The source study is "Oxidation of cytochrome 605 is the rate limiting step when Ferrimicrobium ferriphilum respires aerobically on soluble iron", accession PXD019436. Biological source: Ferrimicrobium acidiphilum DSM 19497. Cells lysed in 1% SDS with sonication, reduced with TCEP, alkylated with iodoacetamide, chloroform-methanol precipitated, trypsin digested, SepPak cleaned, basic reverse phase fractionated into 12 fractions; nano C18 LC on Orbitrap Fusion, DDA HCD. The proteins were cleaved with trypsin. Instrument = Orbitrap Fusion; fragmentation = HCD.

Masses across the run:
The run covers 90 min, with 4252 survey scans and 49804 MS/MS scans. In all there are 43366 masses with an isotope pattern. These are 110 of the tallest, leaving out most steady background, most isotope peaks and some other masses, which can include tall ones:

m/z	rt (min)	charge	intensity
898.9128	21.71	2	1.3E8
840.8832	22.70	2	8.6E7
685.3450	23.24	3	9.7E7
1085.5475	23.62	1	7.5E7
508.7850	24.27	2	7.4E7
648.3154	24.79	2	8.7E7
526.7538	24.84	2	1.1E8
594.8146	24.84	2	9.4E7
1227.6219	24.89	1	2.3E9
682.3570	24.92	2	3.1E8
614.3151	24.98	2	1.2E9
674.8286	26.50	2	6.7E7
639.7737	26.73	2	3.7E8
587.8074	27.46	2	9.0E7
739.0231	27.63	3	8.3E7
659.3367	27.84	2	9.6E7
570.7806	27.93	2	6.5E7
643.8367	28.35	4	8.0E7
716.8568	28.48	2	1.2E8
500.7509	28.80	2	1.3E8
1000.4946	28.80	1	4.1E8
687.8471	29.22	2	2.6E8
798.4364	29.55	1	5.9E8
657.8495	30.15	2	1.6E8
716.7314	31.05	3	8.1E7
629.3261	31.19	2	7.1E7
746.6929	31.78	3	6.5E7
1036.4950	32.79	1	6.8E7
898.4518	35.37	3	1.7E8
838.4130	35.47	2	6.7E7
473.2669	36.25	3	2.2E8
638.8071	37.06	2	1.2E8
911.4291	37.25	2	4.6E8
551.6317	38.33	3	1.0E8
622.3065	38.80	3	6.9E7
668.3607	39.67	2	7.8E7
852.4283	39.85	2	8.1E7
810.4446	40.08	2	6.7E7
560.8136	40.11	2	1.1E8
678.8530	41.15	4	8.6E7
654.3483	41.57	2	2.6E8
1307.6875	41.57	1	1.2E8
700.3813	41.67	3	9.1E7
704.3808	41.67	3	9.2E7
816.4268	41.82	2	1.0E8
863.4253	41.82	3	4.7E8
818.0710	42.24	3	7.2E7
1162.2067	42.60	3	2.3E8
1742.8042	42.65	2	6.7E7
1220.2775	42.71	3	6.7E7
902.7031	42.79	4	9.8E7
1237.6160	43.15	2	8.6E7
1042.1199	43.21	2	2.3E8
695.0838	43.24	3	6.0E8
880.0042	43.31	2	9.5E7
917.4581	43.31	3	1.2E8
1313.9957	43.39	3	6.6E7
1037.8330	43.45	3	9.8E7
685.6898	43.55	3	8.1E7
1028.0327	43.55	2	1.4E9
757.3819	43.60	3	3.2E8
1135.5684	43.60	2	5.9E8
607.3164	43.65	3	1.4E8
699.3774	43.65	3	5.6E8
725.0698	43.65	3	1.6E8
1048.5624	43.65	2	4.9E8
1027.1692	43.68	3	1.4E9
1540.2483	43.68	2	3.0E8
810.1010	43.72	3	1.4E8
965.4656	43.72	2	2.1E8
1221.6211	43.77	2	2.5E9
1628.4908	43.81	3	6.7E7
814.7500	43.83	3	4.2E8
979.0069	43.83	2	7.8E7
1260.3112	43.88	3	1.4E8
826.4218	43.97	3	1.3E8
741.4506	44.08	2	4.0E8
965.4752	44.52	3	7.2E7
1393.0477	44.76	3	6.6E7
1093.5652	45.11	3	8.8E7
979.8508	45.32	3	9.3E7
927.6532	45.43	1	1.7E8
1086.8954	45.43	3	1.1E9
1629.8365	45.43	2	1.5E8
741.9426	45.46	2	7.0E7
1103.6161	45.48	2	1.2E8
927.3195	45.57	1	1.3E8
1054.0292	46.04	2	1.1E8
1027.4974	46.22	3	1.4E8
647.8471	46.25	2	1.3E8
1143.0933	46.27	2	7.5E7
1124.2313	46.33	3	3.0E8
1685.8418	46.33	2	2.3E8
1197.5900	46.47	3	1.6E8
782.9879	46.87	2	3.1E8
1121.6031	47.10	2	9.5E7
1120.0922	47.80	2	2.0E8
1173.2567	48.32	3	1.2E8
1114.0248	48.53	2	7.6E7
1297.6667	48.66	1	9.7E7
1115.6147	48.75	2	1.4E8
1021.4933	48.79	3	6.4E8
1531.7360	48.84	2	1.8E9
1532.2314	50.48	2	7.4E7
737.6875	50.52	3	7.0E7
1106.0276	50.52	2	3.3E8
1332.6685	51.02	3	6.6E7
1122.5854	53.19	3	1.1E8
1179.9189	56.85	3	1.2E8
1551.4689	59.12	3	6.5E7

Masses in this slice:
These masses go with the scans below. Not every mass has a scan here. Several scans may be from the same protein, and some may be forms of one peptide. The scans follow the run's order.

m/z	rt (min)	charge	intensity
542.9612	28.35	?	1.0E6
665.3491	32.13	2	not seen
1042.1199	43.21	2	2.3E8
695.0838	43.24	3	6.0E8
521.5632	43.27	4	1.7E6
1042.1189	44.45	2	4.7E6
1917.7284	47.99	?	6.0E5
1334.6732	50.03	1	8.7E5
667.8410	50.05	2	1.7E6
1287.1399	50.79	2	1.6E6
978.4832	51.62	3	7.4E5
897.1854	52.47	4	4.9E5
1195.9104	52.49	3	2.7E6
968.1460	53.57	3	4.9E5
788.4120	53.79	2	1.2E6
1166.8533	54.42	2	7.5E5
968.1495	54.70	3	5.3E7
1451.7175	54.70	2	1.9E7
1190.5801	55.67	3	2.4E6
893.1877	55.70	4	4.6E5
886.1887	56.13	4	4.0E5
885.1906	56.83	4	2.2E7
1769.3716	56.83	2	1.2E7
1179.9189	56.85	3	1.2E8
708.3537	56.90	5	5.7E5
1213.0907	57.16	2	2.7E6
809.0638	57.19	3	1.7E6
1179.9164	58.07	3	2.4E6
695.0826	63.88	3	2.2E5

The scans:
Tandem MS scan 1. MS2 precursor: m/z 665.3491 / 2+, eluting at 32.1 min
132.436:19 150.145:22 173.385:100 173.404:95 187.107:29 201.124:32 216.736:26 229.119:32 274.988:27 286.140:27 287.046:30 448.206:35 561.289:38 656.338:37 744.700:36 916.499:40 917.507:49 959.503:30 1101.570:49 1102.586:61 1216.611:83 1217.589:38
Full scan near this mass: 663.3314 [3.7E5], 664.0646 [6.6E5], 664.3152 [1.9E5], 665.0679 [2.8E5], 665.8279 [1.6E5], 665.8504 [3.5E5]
Annotation:
448.206  y4
561.289  y5
916.499  y8
1101.570  y10
1216.611  y11
229.119  b2
286.140  b3
201.124  a2
656.338  precursor-H2O++
Assignment: IDGQELILDGQ(deam)K [95%]

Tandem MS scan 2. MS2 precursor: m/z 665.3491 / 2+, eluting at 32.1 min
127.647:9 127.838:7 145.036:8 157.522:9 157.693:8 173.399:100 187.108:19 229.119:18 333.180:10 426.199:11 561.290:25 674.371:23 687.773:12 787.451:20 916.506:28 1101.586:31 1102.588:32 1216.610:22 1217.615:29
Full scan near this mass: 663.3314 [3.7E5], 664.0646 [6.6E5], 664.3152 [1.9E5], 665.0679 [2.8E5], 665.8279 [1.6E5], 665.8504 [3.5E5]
The same precursor as scan 1 and at about the same time. Recurring here: scan 1's b2, y5, y8, y10 and y11.
Annotation:
333.180  y3
561.290  y5
674.371  y6
787.451  y7
916.506  y8
1101.586  y10
1216.610  y11
229.119  b2
1102.588  y10 13C
1217.615  y11 13C
Assignment: IDGQELILDGQ(deam)K [95%]

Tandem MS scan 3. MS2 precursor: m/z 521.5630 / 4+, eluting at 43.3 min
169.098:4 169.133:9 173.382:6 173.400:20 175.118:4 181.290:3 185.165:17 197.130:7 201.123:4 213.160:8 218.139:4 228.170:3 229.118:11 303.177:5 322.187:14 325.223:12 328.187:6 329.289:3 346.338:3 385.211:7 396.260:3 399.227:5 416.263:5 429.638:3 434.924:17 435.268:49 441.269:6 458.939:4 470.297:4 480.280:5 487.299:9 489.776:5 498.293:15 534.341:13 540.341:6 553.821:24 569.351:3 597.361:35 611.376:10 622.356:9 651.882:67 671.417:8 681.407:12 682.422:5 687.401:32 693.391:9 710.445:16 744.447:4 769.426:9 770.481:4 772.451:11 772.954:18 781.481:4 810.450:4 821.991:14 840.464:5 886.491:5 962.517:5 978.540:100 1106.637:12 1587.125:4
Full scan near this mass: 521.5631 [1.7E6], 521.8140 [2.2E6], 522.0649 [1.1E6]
Annotation:
175.118  y1
322.187  y2
435.268  y3
218.139  y3++
534.341  y4
681.407  y5
810.450  y6
978.540  y8
489.776  y8++
1106.637  y9
553.821  y9++
651.882  y11++
434.924  y11+++
687.401  y12++
772.451  y14++
821.991  y15++
213.160  b2
441.269  b4
540.341  b5
597.361  b6
710.445  b7
781.481  b8
185.165  a2
169.098  int(AP)
169.133  int(PV-CO)
197.130  int(PV)
201.123  int(VE-CO)
228.170  int(VK)
229.118  int(VE)
325.223  int(PVK)
328.187  int(VVE)
385.211  int(VEVG)
396.260  int(APVK)
399.227  int(EVGI)
622.356  int(PVKPAE)
772.954  y14++ 13C
Assignment: LVVEVGIAPVKPAEFVIFR [99%]
Likely also present: GQGALDHLVALALAGR, charge 3, m/z 521.30; its peaks: y3 303.177, y4 416.263, y5 487.299, y7 671.417

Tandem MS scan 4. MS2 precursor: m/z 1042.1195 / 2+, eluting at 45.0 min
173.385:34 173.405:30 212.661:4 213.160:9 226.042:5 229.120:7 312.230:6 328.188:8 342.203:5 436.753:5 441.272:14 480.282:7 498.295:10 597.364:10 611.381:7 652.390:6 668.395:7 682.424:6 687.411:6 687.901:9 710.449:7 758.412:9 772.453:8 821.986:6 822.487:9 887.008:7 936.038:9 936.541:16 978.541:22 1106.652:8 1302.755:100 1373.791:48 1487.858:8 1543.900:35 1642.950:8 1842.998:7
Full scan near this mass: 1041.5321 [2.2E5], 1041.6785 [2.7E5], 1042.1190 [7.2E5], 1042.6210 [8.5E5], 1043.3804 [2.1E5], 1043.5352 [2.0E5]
The same neutral mass as scan 3, at another charge, but 2 min later. The peaks in common include scan 3's b4, b6, b7, y8, y9, y12++, y14++ and y15++.
Annotation:
978.541  y8
1106.652  y9
1302.755  y11
1373.791  y12
687.411  y12++
1543.900  y14
772.453  y14++
1642.950  y15
821.986  y15++
936.038  y17++
213.160  b2
312.230  b3
441.272  b4
597.364  b6
710.449  b7
229.120  int(VE)
328.188  int(VVE)
822.487  y15++ 13C
936.541  y17++ 13C
Assignment: LVVEVGIAPVKPAEFVIFR [99%]

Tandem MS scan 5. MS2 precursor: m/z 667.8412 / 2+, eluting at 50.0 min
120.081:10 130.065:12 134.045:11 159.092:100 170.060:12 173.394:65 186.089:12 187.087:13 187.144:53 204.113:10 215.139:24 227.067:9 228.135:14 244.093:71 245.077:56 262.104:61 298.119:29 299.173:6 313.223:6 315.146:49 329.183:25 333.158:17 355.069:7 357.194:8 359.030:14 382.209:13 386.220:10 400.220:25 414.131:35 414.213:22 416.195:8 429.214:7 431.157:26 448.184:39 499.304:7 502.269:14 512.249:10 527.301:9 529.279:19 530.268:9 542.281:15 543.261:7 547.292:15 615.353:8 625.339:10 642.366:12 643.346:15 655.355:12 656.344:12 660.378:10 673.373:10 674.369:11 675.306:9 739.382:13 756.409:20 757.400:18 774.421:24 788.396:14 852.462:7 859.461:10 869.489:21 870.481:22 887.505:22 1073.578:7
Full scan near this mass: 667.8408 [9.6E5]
Annotation:
134.045  y1
262.104  y2
448.184  y3
675.306  y6
788.396  y7
215.139  b2
329.183  b3
400.220  b4
547.292  b5
660.378  b6
774.421  b8
887.505  b9
1073.578  b10
244.093  y2-H2O
245.077  y2-NH3
431.157  y3-NH3
543.261  y4-H2O
382.209  b4-H2O
529.279  b5-H2O
530.268  b5-NH3
642.366  b6-H2O
643.346  b6-NH3
756.409  b8-H2O
757.400  b8-NH3
869.489  b9-H2O
870.481  b9-NH3
187.144  a2
186.089  int(NA)
228.135  int(LN)
299.173  int(LNA)
315.146  int(WQ)
333.158  int(NAF)
357.194  int(GLW)
414.213  int(GGLW)
120.081  F immonium
159.092  W immonium
Assignment: TLNAFLGGLWQD [99%]

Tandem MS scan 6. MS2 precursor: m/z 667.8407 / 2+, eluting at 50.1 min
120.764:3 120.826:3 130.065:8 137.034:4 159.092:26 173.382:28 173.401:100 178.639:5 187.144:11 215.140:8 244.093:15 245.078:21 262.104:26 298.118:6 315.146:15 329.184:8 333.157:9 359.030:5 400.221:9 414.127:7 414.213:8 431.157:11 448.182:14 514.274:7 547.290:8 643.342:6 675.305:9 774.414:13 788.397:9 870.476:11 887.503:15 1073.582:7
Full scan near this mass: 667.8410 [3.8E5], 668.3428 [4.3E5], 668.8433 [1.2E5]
The same precursor as scan 5 and at about the same time. The peaks in common include that scan's b4, b5, b8, b9, b10, y2, y3 and y7.
Annotation:
262.104  y2
448.182  y3
788.397  y7
215.140  b2
329.184  b3
400.221  b4
547.290  b5
774.414  b8
887.503  b9
1073.582  b10
244.093  y2-H2O
245.078  y2-NH3
431.157  y3-NH3
643.342  b6-NH3
870.476  b9-NH3
187.144  a2
315.146  int(WQ)
333.157  int(NAF)
414.213  int(GGLW)
159.092  W immonium
Assignment: TLNAFLGGLWQD [99%]

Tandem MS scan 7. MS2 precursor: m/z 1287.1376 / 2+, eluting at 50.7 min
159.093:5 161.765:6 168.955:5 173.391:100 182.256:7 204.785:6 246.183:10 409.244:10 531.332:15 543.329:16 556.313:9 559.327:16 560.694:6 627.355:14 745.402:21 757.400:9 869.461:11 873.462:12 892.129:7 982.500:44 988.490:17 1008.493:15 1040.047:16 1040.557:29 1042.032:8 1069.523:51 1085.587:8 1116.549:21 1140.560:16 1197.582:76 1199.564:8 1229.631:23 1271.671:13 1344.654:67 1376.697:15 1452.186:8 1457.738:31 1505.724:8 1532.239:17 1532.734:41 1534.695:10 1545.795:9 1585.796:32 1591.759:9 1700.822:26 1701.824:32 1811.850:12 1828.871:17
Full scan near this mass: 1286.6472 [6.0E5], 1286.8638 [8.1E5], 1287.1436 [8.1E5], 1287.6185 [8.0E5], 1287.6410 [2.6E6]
Annotation:
246.183  y2
409.244  y3
556.313  y4
627.355  y5
982.500  y8
1069.523  y9
1140.560  y10
1197.582  y11
1344.654  y12
1457.738  y13
1585.796  y15
1700.822  y16
1828.871  y17
559.327  b6
745.402  b7
873.462  b8
988.490  b9
1116.549  b11
1229.631  b12
1376.697  b13
1811.850  y17-NH3
531.332  a6
159.093  W immonium
1701.824  y16 13C
Assignment: AFLGGLWQDGALFGASPEEAFYVK [99%]

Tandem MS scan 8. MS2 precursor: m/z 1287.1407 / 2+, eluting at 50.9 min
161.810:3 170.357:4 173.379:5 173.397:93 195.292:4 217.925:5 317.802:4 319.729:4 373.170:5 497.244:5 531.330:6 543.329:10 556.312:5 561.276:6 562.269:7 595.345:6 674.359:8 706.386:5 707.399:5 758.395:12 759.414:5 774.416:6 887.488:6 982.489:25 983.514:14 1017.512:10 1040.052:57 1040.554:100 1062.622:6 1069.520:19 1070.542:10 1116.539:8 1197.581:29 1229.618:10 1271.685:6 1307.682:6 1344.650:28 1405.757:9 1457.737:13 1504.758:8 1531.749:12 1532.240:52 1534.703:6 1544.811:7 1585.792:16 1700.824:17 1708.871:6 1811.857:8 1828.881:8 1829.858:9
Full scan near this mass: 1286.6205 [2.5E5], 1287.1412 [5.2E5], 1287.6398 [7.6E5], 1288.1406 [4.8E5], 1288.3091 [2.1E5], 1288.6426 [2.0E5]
Same precursor as scan 7 and at about the same time. The peaks in common include that scan's y8, y9, y11, y12, y13, y15, y16 and y17.
Annotation:
556.312  y4
982.489  y8
1069.520  y9
1197.581  y11
1344.650  y12
1457.737  y13
1585.792  y15
1700.824  y16
1828.881  y17
1116.539  b11
1504.758  b15
1811.857  y17-NH3
Assignment: AFLGGLWQDGALFGASPEEAFYVK [90%]

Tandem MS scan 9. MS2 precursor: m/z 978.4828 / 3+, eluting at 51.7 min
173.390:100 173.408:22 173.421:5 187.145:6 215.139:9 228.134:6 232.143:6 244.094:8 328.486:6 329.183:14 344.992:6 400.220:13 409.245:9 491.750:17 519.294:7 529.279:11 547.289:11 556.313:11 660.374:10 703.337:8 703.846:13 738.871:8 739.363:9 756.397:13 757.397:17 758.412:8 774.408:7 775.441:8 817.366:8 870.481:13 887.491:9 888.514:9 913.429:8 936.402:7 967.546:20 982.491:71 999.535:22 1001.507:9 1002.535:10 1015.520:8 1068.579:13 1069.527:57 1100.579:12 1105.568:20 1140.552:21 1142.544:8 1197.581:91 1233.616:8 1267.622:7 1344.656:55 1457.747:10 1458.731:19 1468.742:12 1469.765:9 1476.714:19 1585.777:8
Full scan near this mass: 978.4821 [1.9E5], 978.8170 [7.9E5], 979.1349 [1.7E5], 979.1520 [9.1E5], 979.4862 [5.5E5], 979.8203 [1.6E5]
Relative to scan 8, the neutral mass is about 360.16 Da heavier. Recurring here: that scan's y4, y8, y9, y11, y12, y13 and y15. Shifted by that mass: that scan's b11 to 1476.714 (b14 here).
Annotation:
409.245  y3
556.313  y4
756.397  y6
982.491  y8
491.750  y8++
1069.527  y9
1140.552  y10
1197.581  y11
1344.656  y12
1457.747  y13
1585.777  y15
1267.622  y23++
215.139  b2
329.183  b3
400.220  b4
547.289  b5
660.374  b6
774.408  b8
887.491  b9
1105.568  b10
1233.616  b11
1476.714  b14
739.363  y6-NH3
529.279  b5-H2O
757.397  b8-NH3
870.481  b9-NH3
187.145  a2
519.294  a5
228.134  int(LN)
244.094  int(QD)
Assignment: TLNAFLGGLW(diox)QDGALFGASPEEAFYVK [90%]

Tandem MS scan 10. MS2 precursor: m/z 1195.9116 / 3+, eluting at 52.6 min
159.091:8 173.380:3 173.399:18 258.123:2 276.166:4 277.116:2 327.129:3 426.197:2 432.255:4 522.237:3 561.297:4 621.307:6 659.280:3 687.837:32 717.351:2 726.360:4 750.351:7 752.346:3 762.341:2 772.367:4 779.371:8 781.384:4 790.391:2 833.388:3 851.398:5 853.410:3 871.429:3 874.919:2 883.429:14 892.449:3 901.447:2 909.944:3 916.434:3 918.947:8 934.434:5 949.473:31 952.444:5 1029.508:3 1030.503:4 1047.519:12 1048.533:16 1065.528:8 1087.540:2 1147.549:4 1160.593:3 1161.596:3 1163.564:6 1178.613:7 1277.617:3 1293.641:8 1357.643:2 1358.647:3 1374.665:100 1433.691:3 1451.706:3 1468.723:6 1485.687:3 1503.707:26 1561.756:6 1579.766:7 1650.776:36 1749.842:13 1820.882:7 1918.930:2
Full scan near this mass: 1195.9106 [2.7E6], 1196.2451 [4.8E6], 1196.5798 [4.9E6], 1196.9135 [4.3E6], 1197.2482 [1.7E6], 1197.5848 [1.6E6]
Annotation:
276.166  y2
432.255  y4
561.297  y5
779.371  y6
892.449  y7
949.473  y8
1048.533  y9
1163.564  y10
1277.617  y11
1374.665  y12
687.837  y12++
1503.707  y13
1650.776  y14
1749.842  y15
1820.882  y16
522.237  b4
621.307  b5
750.351  b6
851.398  b7
952.444  b8
1065.528  b9
1178.613  b10
1293.641  b11
1451.706  b13
1579.766  b14
762.341  y6-NH3
1357.643  y12-NH3
1485.687  y13-H2O
833.388  b7-H2O
934.434  b8-H2O
1047.519  b9-H2O
1160.593  b10-H2O
1161.596  b10-NH3
1433.691  b13-H2O
1561.756  b14-H2O
1918.930  b17-NH3
258.123  int(WA)
277.116  int(FE)
327.129  int(PND)
426.197  int(PNDV)
159.091  W immonium
1358.647  y12-NH3 13C
Assignment: LFNM(ox)VETTILDGTQWAVFEPNDVGLW(diox)EGVTR [90%]

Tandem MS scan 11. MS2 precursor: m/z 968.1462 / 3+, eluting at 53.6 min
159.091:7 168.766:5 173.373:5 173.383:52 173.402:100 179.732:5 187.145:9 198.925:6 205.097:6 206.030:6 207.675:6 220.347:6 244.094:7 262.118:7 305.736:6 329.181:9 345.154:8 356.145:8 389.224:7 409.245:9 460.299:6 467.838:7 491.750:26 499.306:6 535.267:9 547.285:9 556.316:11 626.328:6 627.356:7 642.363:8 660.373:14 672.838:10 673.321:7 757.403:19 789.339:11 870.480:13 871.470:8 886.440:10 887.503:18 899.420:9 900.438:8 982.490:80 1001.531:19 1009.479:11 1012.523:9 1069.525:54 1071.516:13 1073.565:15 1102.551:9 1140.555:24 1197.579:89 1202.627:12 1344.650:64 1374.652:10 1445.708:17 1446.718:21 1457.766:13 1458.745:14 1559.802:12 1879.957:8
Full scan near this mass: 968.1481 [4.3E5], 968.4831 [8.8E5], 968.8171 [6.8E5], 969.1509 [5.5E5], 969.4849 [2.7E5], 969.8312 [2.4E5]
Compared with scan 9, the neutral mass is about 31.01 Da lighter. Shared peaks include scan 9's y3, y4, y8, y8++, y9, y10, y11 and y12. Shifted by that mass: that scan's b11 to 1202.627, b14 to 1445.708.
Annotation:
409.245  y3
556.316  y4
627.356  y5
982.490  y8
491.750  y8++
1069.525  y9
535.267  y9++
1140.555  y10
1197.579  y11
1344.650  y12
672.838  y12++
329.181  b3
547.285  b5
660.373  b6
887.503  b9
1073.565  b10
1202.627  b11
1374.652  b13
1445.708  b14
642.363  b6-H2O
870.480  b9-NH3
187.145  a2
205.097  int(FG)
244.094  int(DGA)
356.145  int(PEE)
159.091  W immonium
1446.718  b14 13C
Assignment: TLNAFLGGLWQ(deam)DGALFGASPEEAFYVK [98%]

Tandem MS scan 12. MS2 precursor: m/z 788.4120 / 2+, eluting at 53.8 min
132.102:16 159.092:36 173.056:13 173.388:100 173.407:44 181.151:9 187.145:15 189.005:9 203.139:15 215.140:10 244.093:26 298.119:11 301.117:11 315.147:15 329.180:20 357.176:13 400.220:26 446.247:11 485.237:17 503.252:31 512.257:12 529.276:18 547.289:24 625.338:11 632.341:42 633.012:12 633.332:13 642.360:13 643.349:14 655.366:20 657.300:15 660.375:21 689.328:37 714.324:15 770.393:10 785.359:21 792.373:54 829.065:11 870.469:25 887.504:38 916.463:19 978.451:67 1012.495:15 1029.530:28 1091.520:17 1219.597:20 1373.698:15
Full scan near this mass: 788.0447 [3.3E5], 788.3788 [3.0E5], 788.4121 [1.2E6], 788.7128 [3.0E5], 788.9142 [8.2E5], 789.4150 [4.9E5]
Compared with scan 5, this peptide measures about 241.14 Da heavier. Shared peaks include scan 5's b2, b3, b4, b5, b6 and b9. Shifted by that mass: that scan's y2 to 503.252 (y5 here), y3 to 689.328 (y6 here), y6 to 916.463 (y9 here), y7 to 1029.530 (y10 here).
Annotation:
132.102  y1
203.139  y2
503.252  y5
689.328  y6
916.463  y9
1029.530  y10
215.140  b2
329.180  b3
400.220  b4
547.289  b5
660.375  b6
887.504  b9
1373.698  b13
357.176  y4-H2O
485.237  y5-H2O
1012.495  y10-NH3
529.276  b5-H2O
642.360  b6-H2O
643.349  b6-NH3
870.469  b9-NH3
187.145  a2
173.056  int(DG)
244.093  int(QD)
301.117  int(QDG)
315.147  int(WQ)
159.092  W immonium
Assignment: TLNAFLGGLWQDGAL [99%]

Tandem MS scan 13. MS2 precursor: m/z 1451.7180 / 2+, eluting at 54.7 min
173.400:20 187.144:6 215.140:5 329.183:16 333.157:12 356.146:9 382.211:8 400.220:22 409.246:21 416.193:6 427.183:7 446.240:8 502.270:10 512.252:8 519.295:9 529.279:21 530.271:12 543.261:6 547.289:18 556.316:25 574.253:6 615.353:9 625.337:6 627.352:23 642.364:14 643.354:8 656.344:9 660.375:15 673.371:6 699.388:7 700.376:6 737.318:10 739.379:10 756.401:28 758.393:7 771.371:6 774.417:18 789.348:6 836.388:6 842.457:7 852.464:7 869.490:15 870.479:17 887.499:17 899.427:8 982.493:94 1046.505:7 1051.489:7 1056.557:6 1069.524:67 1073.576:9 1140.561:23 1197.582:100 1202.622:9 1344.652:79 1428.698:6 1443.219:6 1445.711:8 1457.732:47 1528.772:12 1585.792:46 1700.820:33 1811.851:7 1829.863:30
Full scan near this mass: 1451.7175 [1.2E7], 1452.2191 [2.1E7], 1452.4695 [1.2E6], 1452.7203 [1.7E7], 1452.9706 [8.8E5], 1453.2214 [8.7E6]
The same neutral mass as scan 11, at another charge. The peaks in common include scan 11's y3, y4, y5, y8, y9, y10, y11 and y12.
Annotation:
409.246  y3
556.316  y4
627.352  y5
756.401  y6
982.493  y8
1069.524  y9
1140.561  y10
1197.582  y11
1344.652  y12
1457.732  y13
1528.772  y14
1585.792  y15
1700.820  y16
1829.863  y17
215.140  b2
329.183  b3
400.220  b4
547.289  b5
660.375  b6
774.417  b8
887.499  b9
1073.576  b10
1202.622  b11
1445.711  b14
1811.851  y17-H2O
382.211  b4-H2O
529.279  b5-H2O
642.364  b6-H2O
699.388  b7-H2O
869.490  b9-H2O
870.479  b9-NH3
1056.557  b10-NH3
187.144  a2
519.295  a5
1443.219  precursor-NH3++
333.157  int(NAF)
356.146  int(PEE)
427.183  int(PEEA)
446.240  int(LNAF)
574.253  int(PEEAF)
737.318  int(PEEAFY)
Assignment: TLNAFLGGLWQ(deam)DGALFGASPEEAFYVK [99%]

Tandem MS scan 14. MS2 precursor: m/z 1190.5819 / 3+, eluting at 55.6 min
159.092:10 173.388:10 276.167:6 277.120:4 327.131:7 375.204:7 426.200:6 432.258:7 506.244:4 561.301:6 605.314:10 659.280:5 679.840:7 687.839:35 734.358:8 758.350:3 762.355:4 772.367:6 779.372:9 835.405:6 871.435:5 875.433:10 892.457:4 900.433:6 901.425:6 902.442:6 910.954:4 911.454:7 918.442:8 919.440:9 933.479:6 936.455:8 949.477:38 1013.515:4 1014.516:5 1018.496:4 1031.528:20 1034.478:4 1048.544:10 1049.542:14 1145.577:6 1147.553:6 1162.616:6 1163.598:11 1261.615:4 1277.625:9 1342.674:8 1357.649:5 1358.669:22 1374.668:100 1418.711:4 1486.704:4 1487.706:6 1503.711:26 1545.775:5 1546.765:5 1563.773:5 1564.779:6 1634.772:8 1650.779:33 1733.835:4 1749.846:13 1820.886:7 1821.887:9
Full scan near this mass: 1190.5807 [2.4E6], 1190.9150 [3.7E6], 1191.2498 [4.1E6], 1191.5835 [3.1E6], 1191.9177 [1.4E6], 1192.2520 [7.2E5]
Against scan 10, this peptide measures about 15.99 Da lighter. The peaks in common include that scan's y6, y7, y8, y9, y12, y12++, y13 and y14. Shifted by that mass: that scan's b4 to 506.244, b5 to 605.314, b6 to 734.358, b7 to 835.405, b8 to 936.455.
Annotation:
276.167  y2
432.258  y4
561.301  y5
779.372  y6
892.457  y7
949.477  y8
1048.544  y9
1374.668  y12
687.839  y12++
1503.711  y13
1650.779  y14
875.433  y15++
910.954  y16++
1418.711  y25++
375.204  b3
506.244  b4
605.314  b5
734.358  b6
835.405  b7
936.455  b8
1049.542  b9
1162.616  b10
1563.773  b14
1749.846  b15
1820.886  b16
1357.649  y12-NH3
902.442  y16-NH3++
918.442  b8-H2O
1031.528  b9-H2O
1545.775  b14-H2O
1546.765  b14-NH3
277.120  int(FE)
327.131  int(PND)
426.200  int(PNDV)
159.092  W immonium
911.454  y16++ 13C
919.440  b8-H2O 13C
1564.779  b14 13C
1821.887  b16 13C
Assignment: LFNMVETTILDGTQWAVFEPNDVGLW(diox)EGVTR [90%]

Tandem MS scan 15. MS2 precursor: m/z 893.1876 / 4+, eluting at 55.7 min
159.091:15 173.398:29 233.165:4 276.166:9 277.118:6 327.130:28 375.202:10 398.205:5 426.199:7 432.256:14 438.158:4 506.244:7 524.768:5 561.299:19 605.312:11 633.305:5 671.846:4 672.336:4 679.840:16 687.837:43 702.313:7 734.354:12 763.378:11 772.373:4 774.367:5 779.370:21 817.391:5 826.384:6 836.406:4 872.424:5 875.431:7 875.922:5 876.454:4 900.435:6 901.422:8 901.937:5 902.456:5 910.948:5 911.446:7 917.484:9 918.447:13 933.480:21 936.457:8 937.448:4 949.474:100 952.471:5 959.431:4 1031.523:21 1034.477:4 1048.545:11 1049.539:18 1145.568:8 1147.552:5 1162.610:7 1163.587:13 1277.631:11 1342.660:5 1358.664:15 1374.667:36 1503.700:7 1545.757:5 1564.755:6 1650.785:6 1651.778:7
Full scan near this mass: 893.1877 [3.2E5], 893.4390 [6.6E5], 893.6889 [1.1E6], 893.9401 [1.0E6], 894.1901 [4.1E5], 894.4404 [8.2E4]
Same neutral mass as scan 14, at another charge and at about the same time. Shared peaks include that scan's y8, y9, y12, y12++, y13, y14, y15++ and y16++.
Annotation:
276.166  y2
432.256  y4
561.299  y5
779.370  y6
949.474  y8
1048.545  y9
524.768  y9++
1163.587  y10
1374.667  y12
687.837  y12++
1503.700  y13
1650.785  y14
875.431  y15++
910.948  y16++
375.202  b3
506.244  b4
605.312  b5
734.354  b6
936.457  b8
1049.539  b9
1162.610  b10
1277.631  b11
1145.568  y10-H2O
901.937  y16-H2O++
817.391  b7-H2O
918.447  b8-H2O
1031.523  b9-H2O
1545.757  b14-H2O
233.165  a2
277.118  int(FE)
327.130  int(PND)
426.199  int(PNDV)
159.091  W immonium
911.446  y16++ 13C
1651.778  y14 13C
Assignment: LFNMVETTILDGTQWAVFEPNDVGLW(diox)EGVTR [90%]

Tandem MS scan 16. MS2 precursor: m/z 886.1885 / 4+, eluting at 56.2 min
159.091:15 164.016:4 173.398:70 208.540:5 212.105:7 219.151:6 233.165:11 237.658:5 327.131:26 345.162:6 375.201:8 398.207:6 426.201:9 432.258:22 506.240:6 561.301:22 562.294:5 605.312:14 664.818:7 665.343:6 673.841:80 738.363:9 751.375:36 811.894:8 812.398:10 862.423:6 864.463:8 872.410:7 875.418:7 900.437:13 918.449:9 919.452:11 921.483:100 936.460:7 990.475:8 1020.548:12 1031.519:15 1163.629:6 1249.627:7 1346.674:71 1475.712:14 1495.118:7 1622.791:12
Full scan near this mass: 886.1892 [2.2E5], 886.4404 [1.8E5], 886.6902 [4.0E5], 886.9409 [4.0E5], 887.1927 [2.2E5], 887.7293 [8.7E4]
Annotation:
432.258  y4
561.301  y5
751.375  y6
864.463  y7
921.483  y8
1020.548  y9
1249.627  y11
1346.674  y12
673.841  y12++
1475.712  y13
738.363  y13++
1622.791  y14
811.894  y14++
375.201  b3
506.240  b4
605.312  b5
936.460  b8
918.449  b8-H2O
1031.519  b9-H2O
233.165  a2
212.105  int(PN)
327.131  int(PND)
345.162  int(NMV)
426.201  int(PNDV)
159.091  W immonium
812.398  y14++ 13C
Assignment: LFNMVETTILDGTQWAVFEPNDVGLW(kyn)EGVTR [40%]

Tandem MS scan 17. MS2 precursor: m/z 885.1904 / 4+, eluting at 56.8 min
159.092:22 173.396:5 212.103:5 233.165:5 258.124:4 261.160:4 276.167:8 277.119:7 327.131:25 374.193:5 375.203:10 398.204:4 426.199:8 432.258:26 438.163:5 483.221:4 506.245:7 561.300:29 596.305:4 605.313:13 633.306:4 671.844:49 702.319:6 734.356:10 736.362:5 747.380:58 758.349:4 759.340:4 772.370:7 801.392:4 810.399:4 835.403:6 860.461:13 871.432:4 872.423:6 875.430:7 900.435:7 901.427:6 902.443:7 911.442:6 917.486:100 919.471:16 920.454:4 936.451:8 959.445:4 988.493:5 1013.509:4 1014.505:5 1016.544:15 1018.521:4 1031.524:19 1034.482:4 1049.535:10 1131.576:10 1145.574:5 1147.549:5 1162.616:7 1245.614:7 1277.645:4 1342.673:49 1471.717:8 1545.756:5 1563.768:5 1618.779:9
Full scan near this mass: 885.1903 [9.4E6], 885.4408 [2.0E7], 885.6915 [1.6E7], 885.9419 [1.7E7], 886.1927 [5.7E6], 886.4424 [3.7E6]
Compared with scan 15, this peptide measures about 31.99 Da lighter. Shared peaks include that scan's b6, b8, b9, b10, b11, y2, y4 and y5. Shifted by that mass: that scan's y6 to 747.380, y8 to 917.486, y9 to 1016.544, y10 to 1131.576, y12 to 1342.673.
Annotation:
276.167  y2
432.258  y4
561.300  y5
747.380  y6
374.193  y6++
860.461  y7
917.486  y8
1016.544  y9
1131.576  y10
1245.614  y11
1342.673  y12
671.844  y12++
1471.717  y13
736.362  y13++
1618.779  y14
261.160  b2
375.203  b3
506.245  b4
605.313  b5
734.356  b6
835.403  b7
936.451  b8
1049.535  b9
1162.616  b10
1277.645  b11
1563.768  b14
801.392  y14-NH3++
1031.524  b9-H2O
1545.756  b14-H2O
233.165  a2
212.103  int(PN)
258.124  int(WA)
277.119  int(FE)
327.131  int(PND)
426.199  int(PNDV)
483.221  int(PNDVG)
596.305  int(PNDVGL)
159.092  W immonium
Assignment: LFNMVETTILDGTQWAVFEPNDVGLWEGVTR [99%]

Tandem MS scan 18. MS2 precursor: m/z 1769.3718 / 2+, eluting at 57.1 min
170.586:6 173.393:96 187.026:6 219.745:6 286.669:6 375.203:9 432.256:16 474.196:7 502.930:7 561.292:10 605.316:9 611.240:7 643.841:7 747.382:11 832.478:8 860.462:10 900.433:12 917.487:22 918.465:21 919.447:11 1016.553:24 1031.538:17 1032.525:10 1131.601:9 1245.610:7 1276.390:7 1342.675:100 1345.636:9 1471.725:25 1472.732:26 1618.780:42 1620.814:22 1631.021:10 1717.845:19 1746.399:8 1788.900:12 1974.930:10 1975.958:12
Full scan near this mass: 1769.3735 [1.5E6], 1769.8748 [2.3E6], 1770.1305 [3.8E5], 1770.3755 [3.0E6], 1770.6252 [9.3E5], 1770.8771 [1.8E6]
Same neutral mass as scan 17, in a different charge state and at about the same time. Recurring here: that scan's y7, y8, y9, y10, y11, y12, y13 and y14.
Annotation:
432.256  y4
561.292  y5
747.382  y6
860.462  y7
917.487  y8
1016.553  y9
1131.601  y10
1245.610  y11
1342.675  y12
1471.725  y13
1618.780  y14
1717.845  y15
1788.900  y16
375.203  b3
605.316  b5
1031.538  b9-H2O
1032.525  b9-NH3
1472.732  y13 13C
Assignment: LFNMVETTILDGTQWAVFEPNDVGLWEGVTR [99%]

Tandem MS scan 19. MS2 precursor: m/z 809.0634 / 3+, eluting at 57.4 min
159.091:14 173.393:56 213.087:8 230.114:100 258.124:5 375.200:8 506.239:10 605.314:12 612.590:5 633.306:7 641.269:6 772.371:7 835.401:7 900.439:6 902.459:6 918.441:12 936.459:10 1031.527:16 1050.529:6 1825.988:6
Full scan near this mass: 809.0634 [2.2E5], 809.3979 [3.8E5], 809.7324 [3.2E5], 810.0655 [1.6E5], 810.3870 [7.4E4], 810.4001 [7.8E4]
Relative to scan 18, this peptide measures about 1112.56 Da lighter. The peaks in common include that scan's b3 and b5. Moved by the same mass: that scan's y12 to 230.114 (y2 here).
Annotation:
230.114  y2
375.200  b3
506.239  b4
605.314  b5
835.401  b7
936.459  b8
213.087  y2-NH3
918.441  b8-H2O
1031.527  b9-H2O
258.124  int(WA)
159.091  W immonium
Assignment: LFNMVETTILDGTQWAVFEPN [90%]

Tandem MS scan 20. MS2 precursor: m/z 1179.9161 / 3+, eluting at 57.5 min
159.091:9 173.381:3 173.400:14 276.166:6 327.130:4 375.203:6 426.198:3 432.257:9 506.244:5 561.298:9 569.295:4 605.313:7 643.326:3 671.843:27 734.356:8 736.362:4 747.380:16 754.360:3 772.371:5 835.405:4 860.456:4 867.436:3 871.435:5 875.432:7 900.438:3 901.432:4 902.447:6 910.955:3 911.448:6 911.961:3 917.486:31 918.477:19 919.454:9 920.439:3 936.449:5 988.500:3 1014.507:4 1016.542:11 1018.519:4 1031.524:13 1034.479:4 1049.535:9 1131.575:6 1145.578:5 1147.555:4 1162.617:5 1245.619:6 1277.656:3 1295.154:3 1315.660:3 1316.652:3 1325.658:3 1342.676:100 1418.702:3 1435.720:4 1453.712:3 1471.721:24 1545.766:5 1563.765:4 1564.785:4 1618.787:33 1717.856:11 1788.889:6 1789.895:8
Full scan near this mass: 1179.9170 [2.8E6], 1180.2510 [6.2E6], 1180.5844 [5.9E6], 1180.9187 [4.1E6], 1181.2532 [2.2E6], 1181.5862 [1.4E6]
The same neutral mass as scan 18, in a different charge state and at about the same time. Shared peaks include scan 18's y8, y9, y11, y12, y13, y14, y15 and y16.
Annotation:
276.166  y2
432.257  y4
561.298  y5
747.380  y6
860.456  y7
917.486  y8
1016.542  y9
1131.575  y10
1245.619  y11
1342.676  y12
671.843  y12++
1471.721  y13
736.362  y13++
1618.787  y14
1717.856  y15
1788.889  y16
375.203  b3
506.244  b4
605.313  b5
734.356  b6
835.405  b7
936.449  b8
1049.535  b9
1162.617  b10
1277.656  b11
1435.720  b13
1563.765  b14
1325.658  y12-NH3
1453.712  y13-H2O
1031.524  b9-H2O
1316.652  b12-H2O
1418.702  b13-NH3
1545.766  b14-H2O
327.130  int(PND)
426.198  int(PNDV)
159.091  W immonium
1789.895  y16 13C
Assignment: LFNMVETTILDGTQWAVFEPNDVGLWEGVTR [99%]

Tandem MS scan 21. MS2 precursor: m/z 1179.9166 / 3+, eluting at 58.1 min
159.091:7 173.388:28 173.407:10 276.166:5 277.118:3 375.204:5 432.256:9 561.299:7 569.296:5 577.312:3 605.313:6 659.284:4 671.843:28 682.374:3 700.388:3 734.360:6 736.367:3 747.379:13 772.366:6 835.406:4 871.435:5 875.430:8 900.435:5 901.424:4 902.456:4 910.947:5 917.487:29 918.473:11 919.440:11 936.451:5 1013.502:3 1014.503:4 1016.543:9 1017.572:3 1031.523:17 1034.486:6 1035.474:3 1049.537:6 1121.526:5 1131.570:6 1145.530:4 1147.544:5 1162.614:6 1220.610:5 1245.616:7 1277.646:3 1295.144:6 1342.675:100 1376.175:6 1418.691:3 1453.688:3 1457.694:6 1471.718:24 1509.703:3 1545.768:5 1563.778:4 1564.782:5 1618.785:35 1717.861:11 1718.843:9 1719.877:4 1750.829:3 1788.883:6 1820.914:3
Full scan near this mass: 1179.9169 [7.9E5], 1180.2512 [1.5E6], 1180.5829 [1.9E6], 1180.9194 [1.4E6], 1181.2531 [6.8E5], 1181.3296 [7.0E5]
The same neutral mass as scan 18, at another charge. Recurring here: that scan's y8, y9, y11, y12, y13, y14, y15 and y16.
Annotation:
276.166  y2
432.256  y4
561.299  y5
747.379  y6
917.487  y8
1016.543  y9
1131.570  y10
1245.616  y11
1342.675  y12
671.843  y12++
1471.718  y13
736.367  y13++
1618.785  y14
1717.861  y15
1788.883  y16
375.204  b3
605.313  b5
734.360  b6
835.406  b7
936.451  b8
1049.537  b9
1162.614  b10
1277.646  b11
1563.778  b14
1820.914  b16
1453.688  y13-H2O
919.440  b8-NH3
1031.523  b9-H2O
1418.691  b13-NH3
1545.768  b14-H2O
277.118  int(FE)
159.091  W immonium
1564.782  b14 13C
Assignment: LFNMVETTILDGTQWAVFEPNDVGLWEGVTR [99%]

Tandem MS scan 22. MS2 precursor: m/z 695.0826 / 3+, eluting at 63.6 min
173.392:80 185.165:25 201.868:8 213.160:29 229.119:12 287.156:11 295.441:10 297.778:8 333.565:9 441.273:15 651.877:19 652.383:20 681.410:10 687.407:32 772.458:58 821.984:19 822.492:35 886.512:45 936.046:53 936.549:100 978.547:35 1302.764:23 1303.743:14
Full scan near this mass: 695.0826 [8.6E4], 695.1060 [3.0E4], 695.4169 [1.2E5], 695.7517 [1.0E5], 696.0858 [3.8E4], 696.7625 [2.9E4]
Same neutral mass as scan 4, at another charge, but 19 min later. The peaks in common include scan 4's b2, b4, y8, y11, y12++, y14++, y15++ and y17++.
Annotation:
681.410  y5
978.547  y8
1302.764  y11
651.877  y11++
687.407  y12++
772.458  y14++
821.984  y15++
886.512  y16++
936.046  y17++
213.160  b2
441.273  b4
185.165  a2
229.119  int(VE)
652.383  y11++ 13C
822.492  y15++ 13C
936.549  y17++ 13C
Assignment: LVVEVGIAPVKPAEFVIFR [90%]

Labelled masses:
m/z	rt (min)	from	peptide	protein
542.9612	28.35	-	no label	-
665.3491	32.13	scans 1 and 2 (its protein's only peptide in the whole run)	IDGQELILDGQ(deam)K	acrC (rests on one peptide)
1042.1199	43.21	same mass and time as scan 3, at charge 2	LVVEVGIAPVKPAEFVIFR	Phage tail sheath protein (A0A0D8FR14)
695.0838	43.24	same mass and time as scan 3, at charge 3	LVVEVGIAPVKPAEFVIFR	Phage tail sheath protein (A0A0D8FR14)
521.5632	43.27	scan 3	LVVEVGIAPVKPAEFVIFR	Phage tail sheath protein (A0A0D8FR14)
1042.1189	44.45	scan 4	LVVEVGIAPVKPAEFVIFR	Phage tail sheath protein (A0A0D8FR14)
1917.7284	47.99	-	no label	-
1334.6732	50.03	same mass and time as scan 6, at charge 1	TLNAFLGGLWQD	Phage tail sheath protein (A0A0D8FR14)
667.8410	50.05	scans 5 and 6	TLNAFLGGLWQD	Phage tail sheath protein (A0A0D8FR14)
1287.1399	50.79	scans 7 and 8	AFLGGLWQDGALFGASPEEAFYVK	Phage tail sheath protein (A0A0D8FR14)
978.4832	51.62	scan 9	TLNAFLGGLW(diox)QDGALFGASPEEAFYVK	Phage tail sheath protein (A0A0D8FR14)
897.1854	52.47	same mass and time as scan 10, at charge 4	LFNM(ox)VETTILDGTQWAVFEPNDVGLW(diox)EGVTR	Phage tail sheath protein (A0A0D8FR14)
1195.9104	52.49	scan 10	LFNM(ox)VETTILDGTQWAVFEPNDVGLW(diox)EGVTR	Phage tail sheath protein (A0A0D8FR14)
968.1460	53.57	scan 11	TLNAFLGGLWQ(deam)DGALFGASPEEAFYVK	Phage tail sheath protein (A0A0D8FR14)
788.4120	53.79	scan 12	TLNAFLGGLWQDGAL	Phage tail sheath protein (A0A0D8FR14)
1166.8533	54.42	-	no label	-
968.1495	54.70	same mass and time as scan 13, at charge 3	TLNAFLGGLWQ(deam)DGALFGASPEEAFYVK	Phage tail sheath protein (A0A0D8FR14)
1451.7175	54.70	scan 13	TLNAFLGGLWQ(deam)DGALFGASPEEAFYVK	Phage tail sheath protein (A0A0D8FR14)
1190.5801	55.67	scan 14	LFNMVETTILDGTQWAVFEPNDVGLW(diox)EGVTR	Phage tail sheath protein (A0A0D8FR14)
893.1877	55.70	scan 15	LFNMVETTILDGTQWAVFEPNDVGLW(diox)EGVTR	Phage tail sheath protein (A0A0D8FR14)
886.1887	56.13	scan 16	LFNMVETTILDGTQWAVFEPNDVGLW(kyn)EGVTR (only a guess)	Phage tail sheath protein (A0A0D8FR14), if the peptide is right
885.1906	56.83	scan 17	LFNMVETTILDGTQWAVFEPNDVGLWEGVTR	Phage tail sheath protein (A0A0D8FR14)
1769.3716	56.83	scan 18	LFNMVETTILDGTQWAVFEPNDVGLWEGVTR	Phage tail sheath protein (A0A0D8FR14)
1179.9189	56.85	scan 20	LFNMVETTILDGTQWAVFEPNDVGLWEGVTR	Phage tail sheath protein (A0A0D8FR14)
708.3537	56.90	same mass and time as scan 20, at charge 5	LFNMVETTILDGTQWAVFEPNDVGLWEGVTR	Phage tail sheath protein (A0A0D8FR14)
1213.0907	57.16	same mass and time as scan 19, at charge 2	LFNMVETTILDGTQWAVFEPN	Phage tail sheath protein (A0A0D8FR14)
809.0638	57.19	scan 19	LFNMVETTILDGTQWAVFEPN	Phage tail sheath protein (A0A0D8FR14)
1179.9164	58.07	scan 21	LFNMVETTILDGTQWAVFEPNDVGLWEGVTR	Phage tail sheath protein (A0A0D8FR14)
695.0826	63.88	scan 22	LVVEVGIAPVKPAEFVIFR	Phage tail sheath protein (A0A0D8FR14)

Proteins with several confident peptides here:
- Scans 3, 4, 5, 6, 7, 8, 9, 10, 11, 12, 13, 14, 15, 17, 18, 19, 20, 21 and 22: 7 peptides of Phage tail sheath protein (FEAC_28460, A0A0D8FR14). These scans cover residues 421-478 and 494-512 of its 521 residues. Scan 16 may belong here too.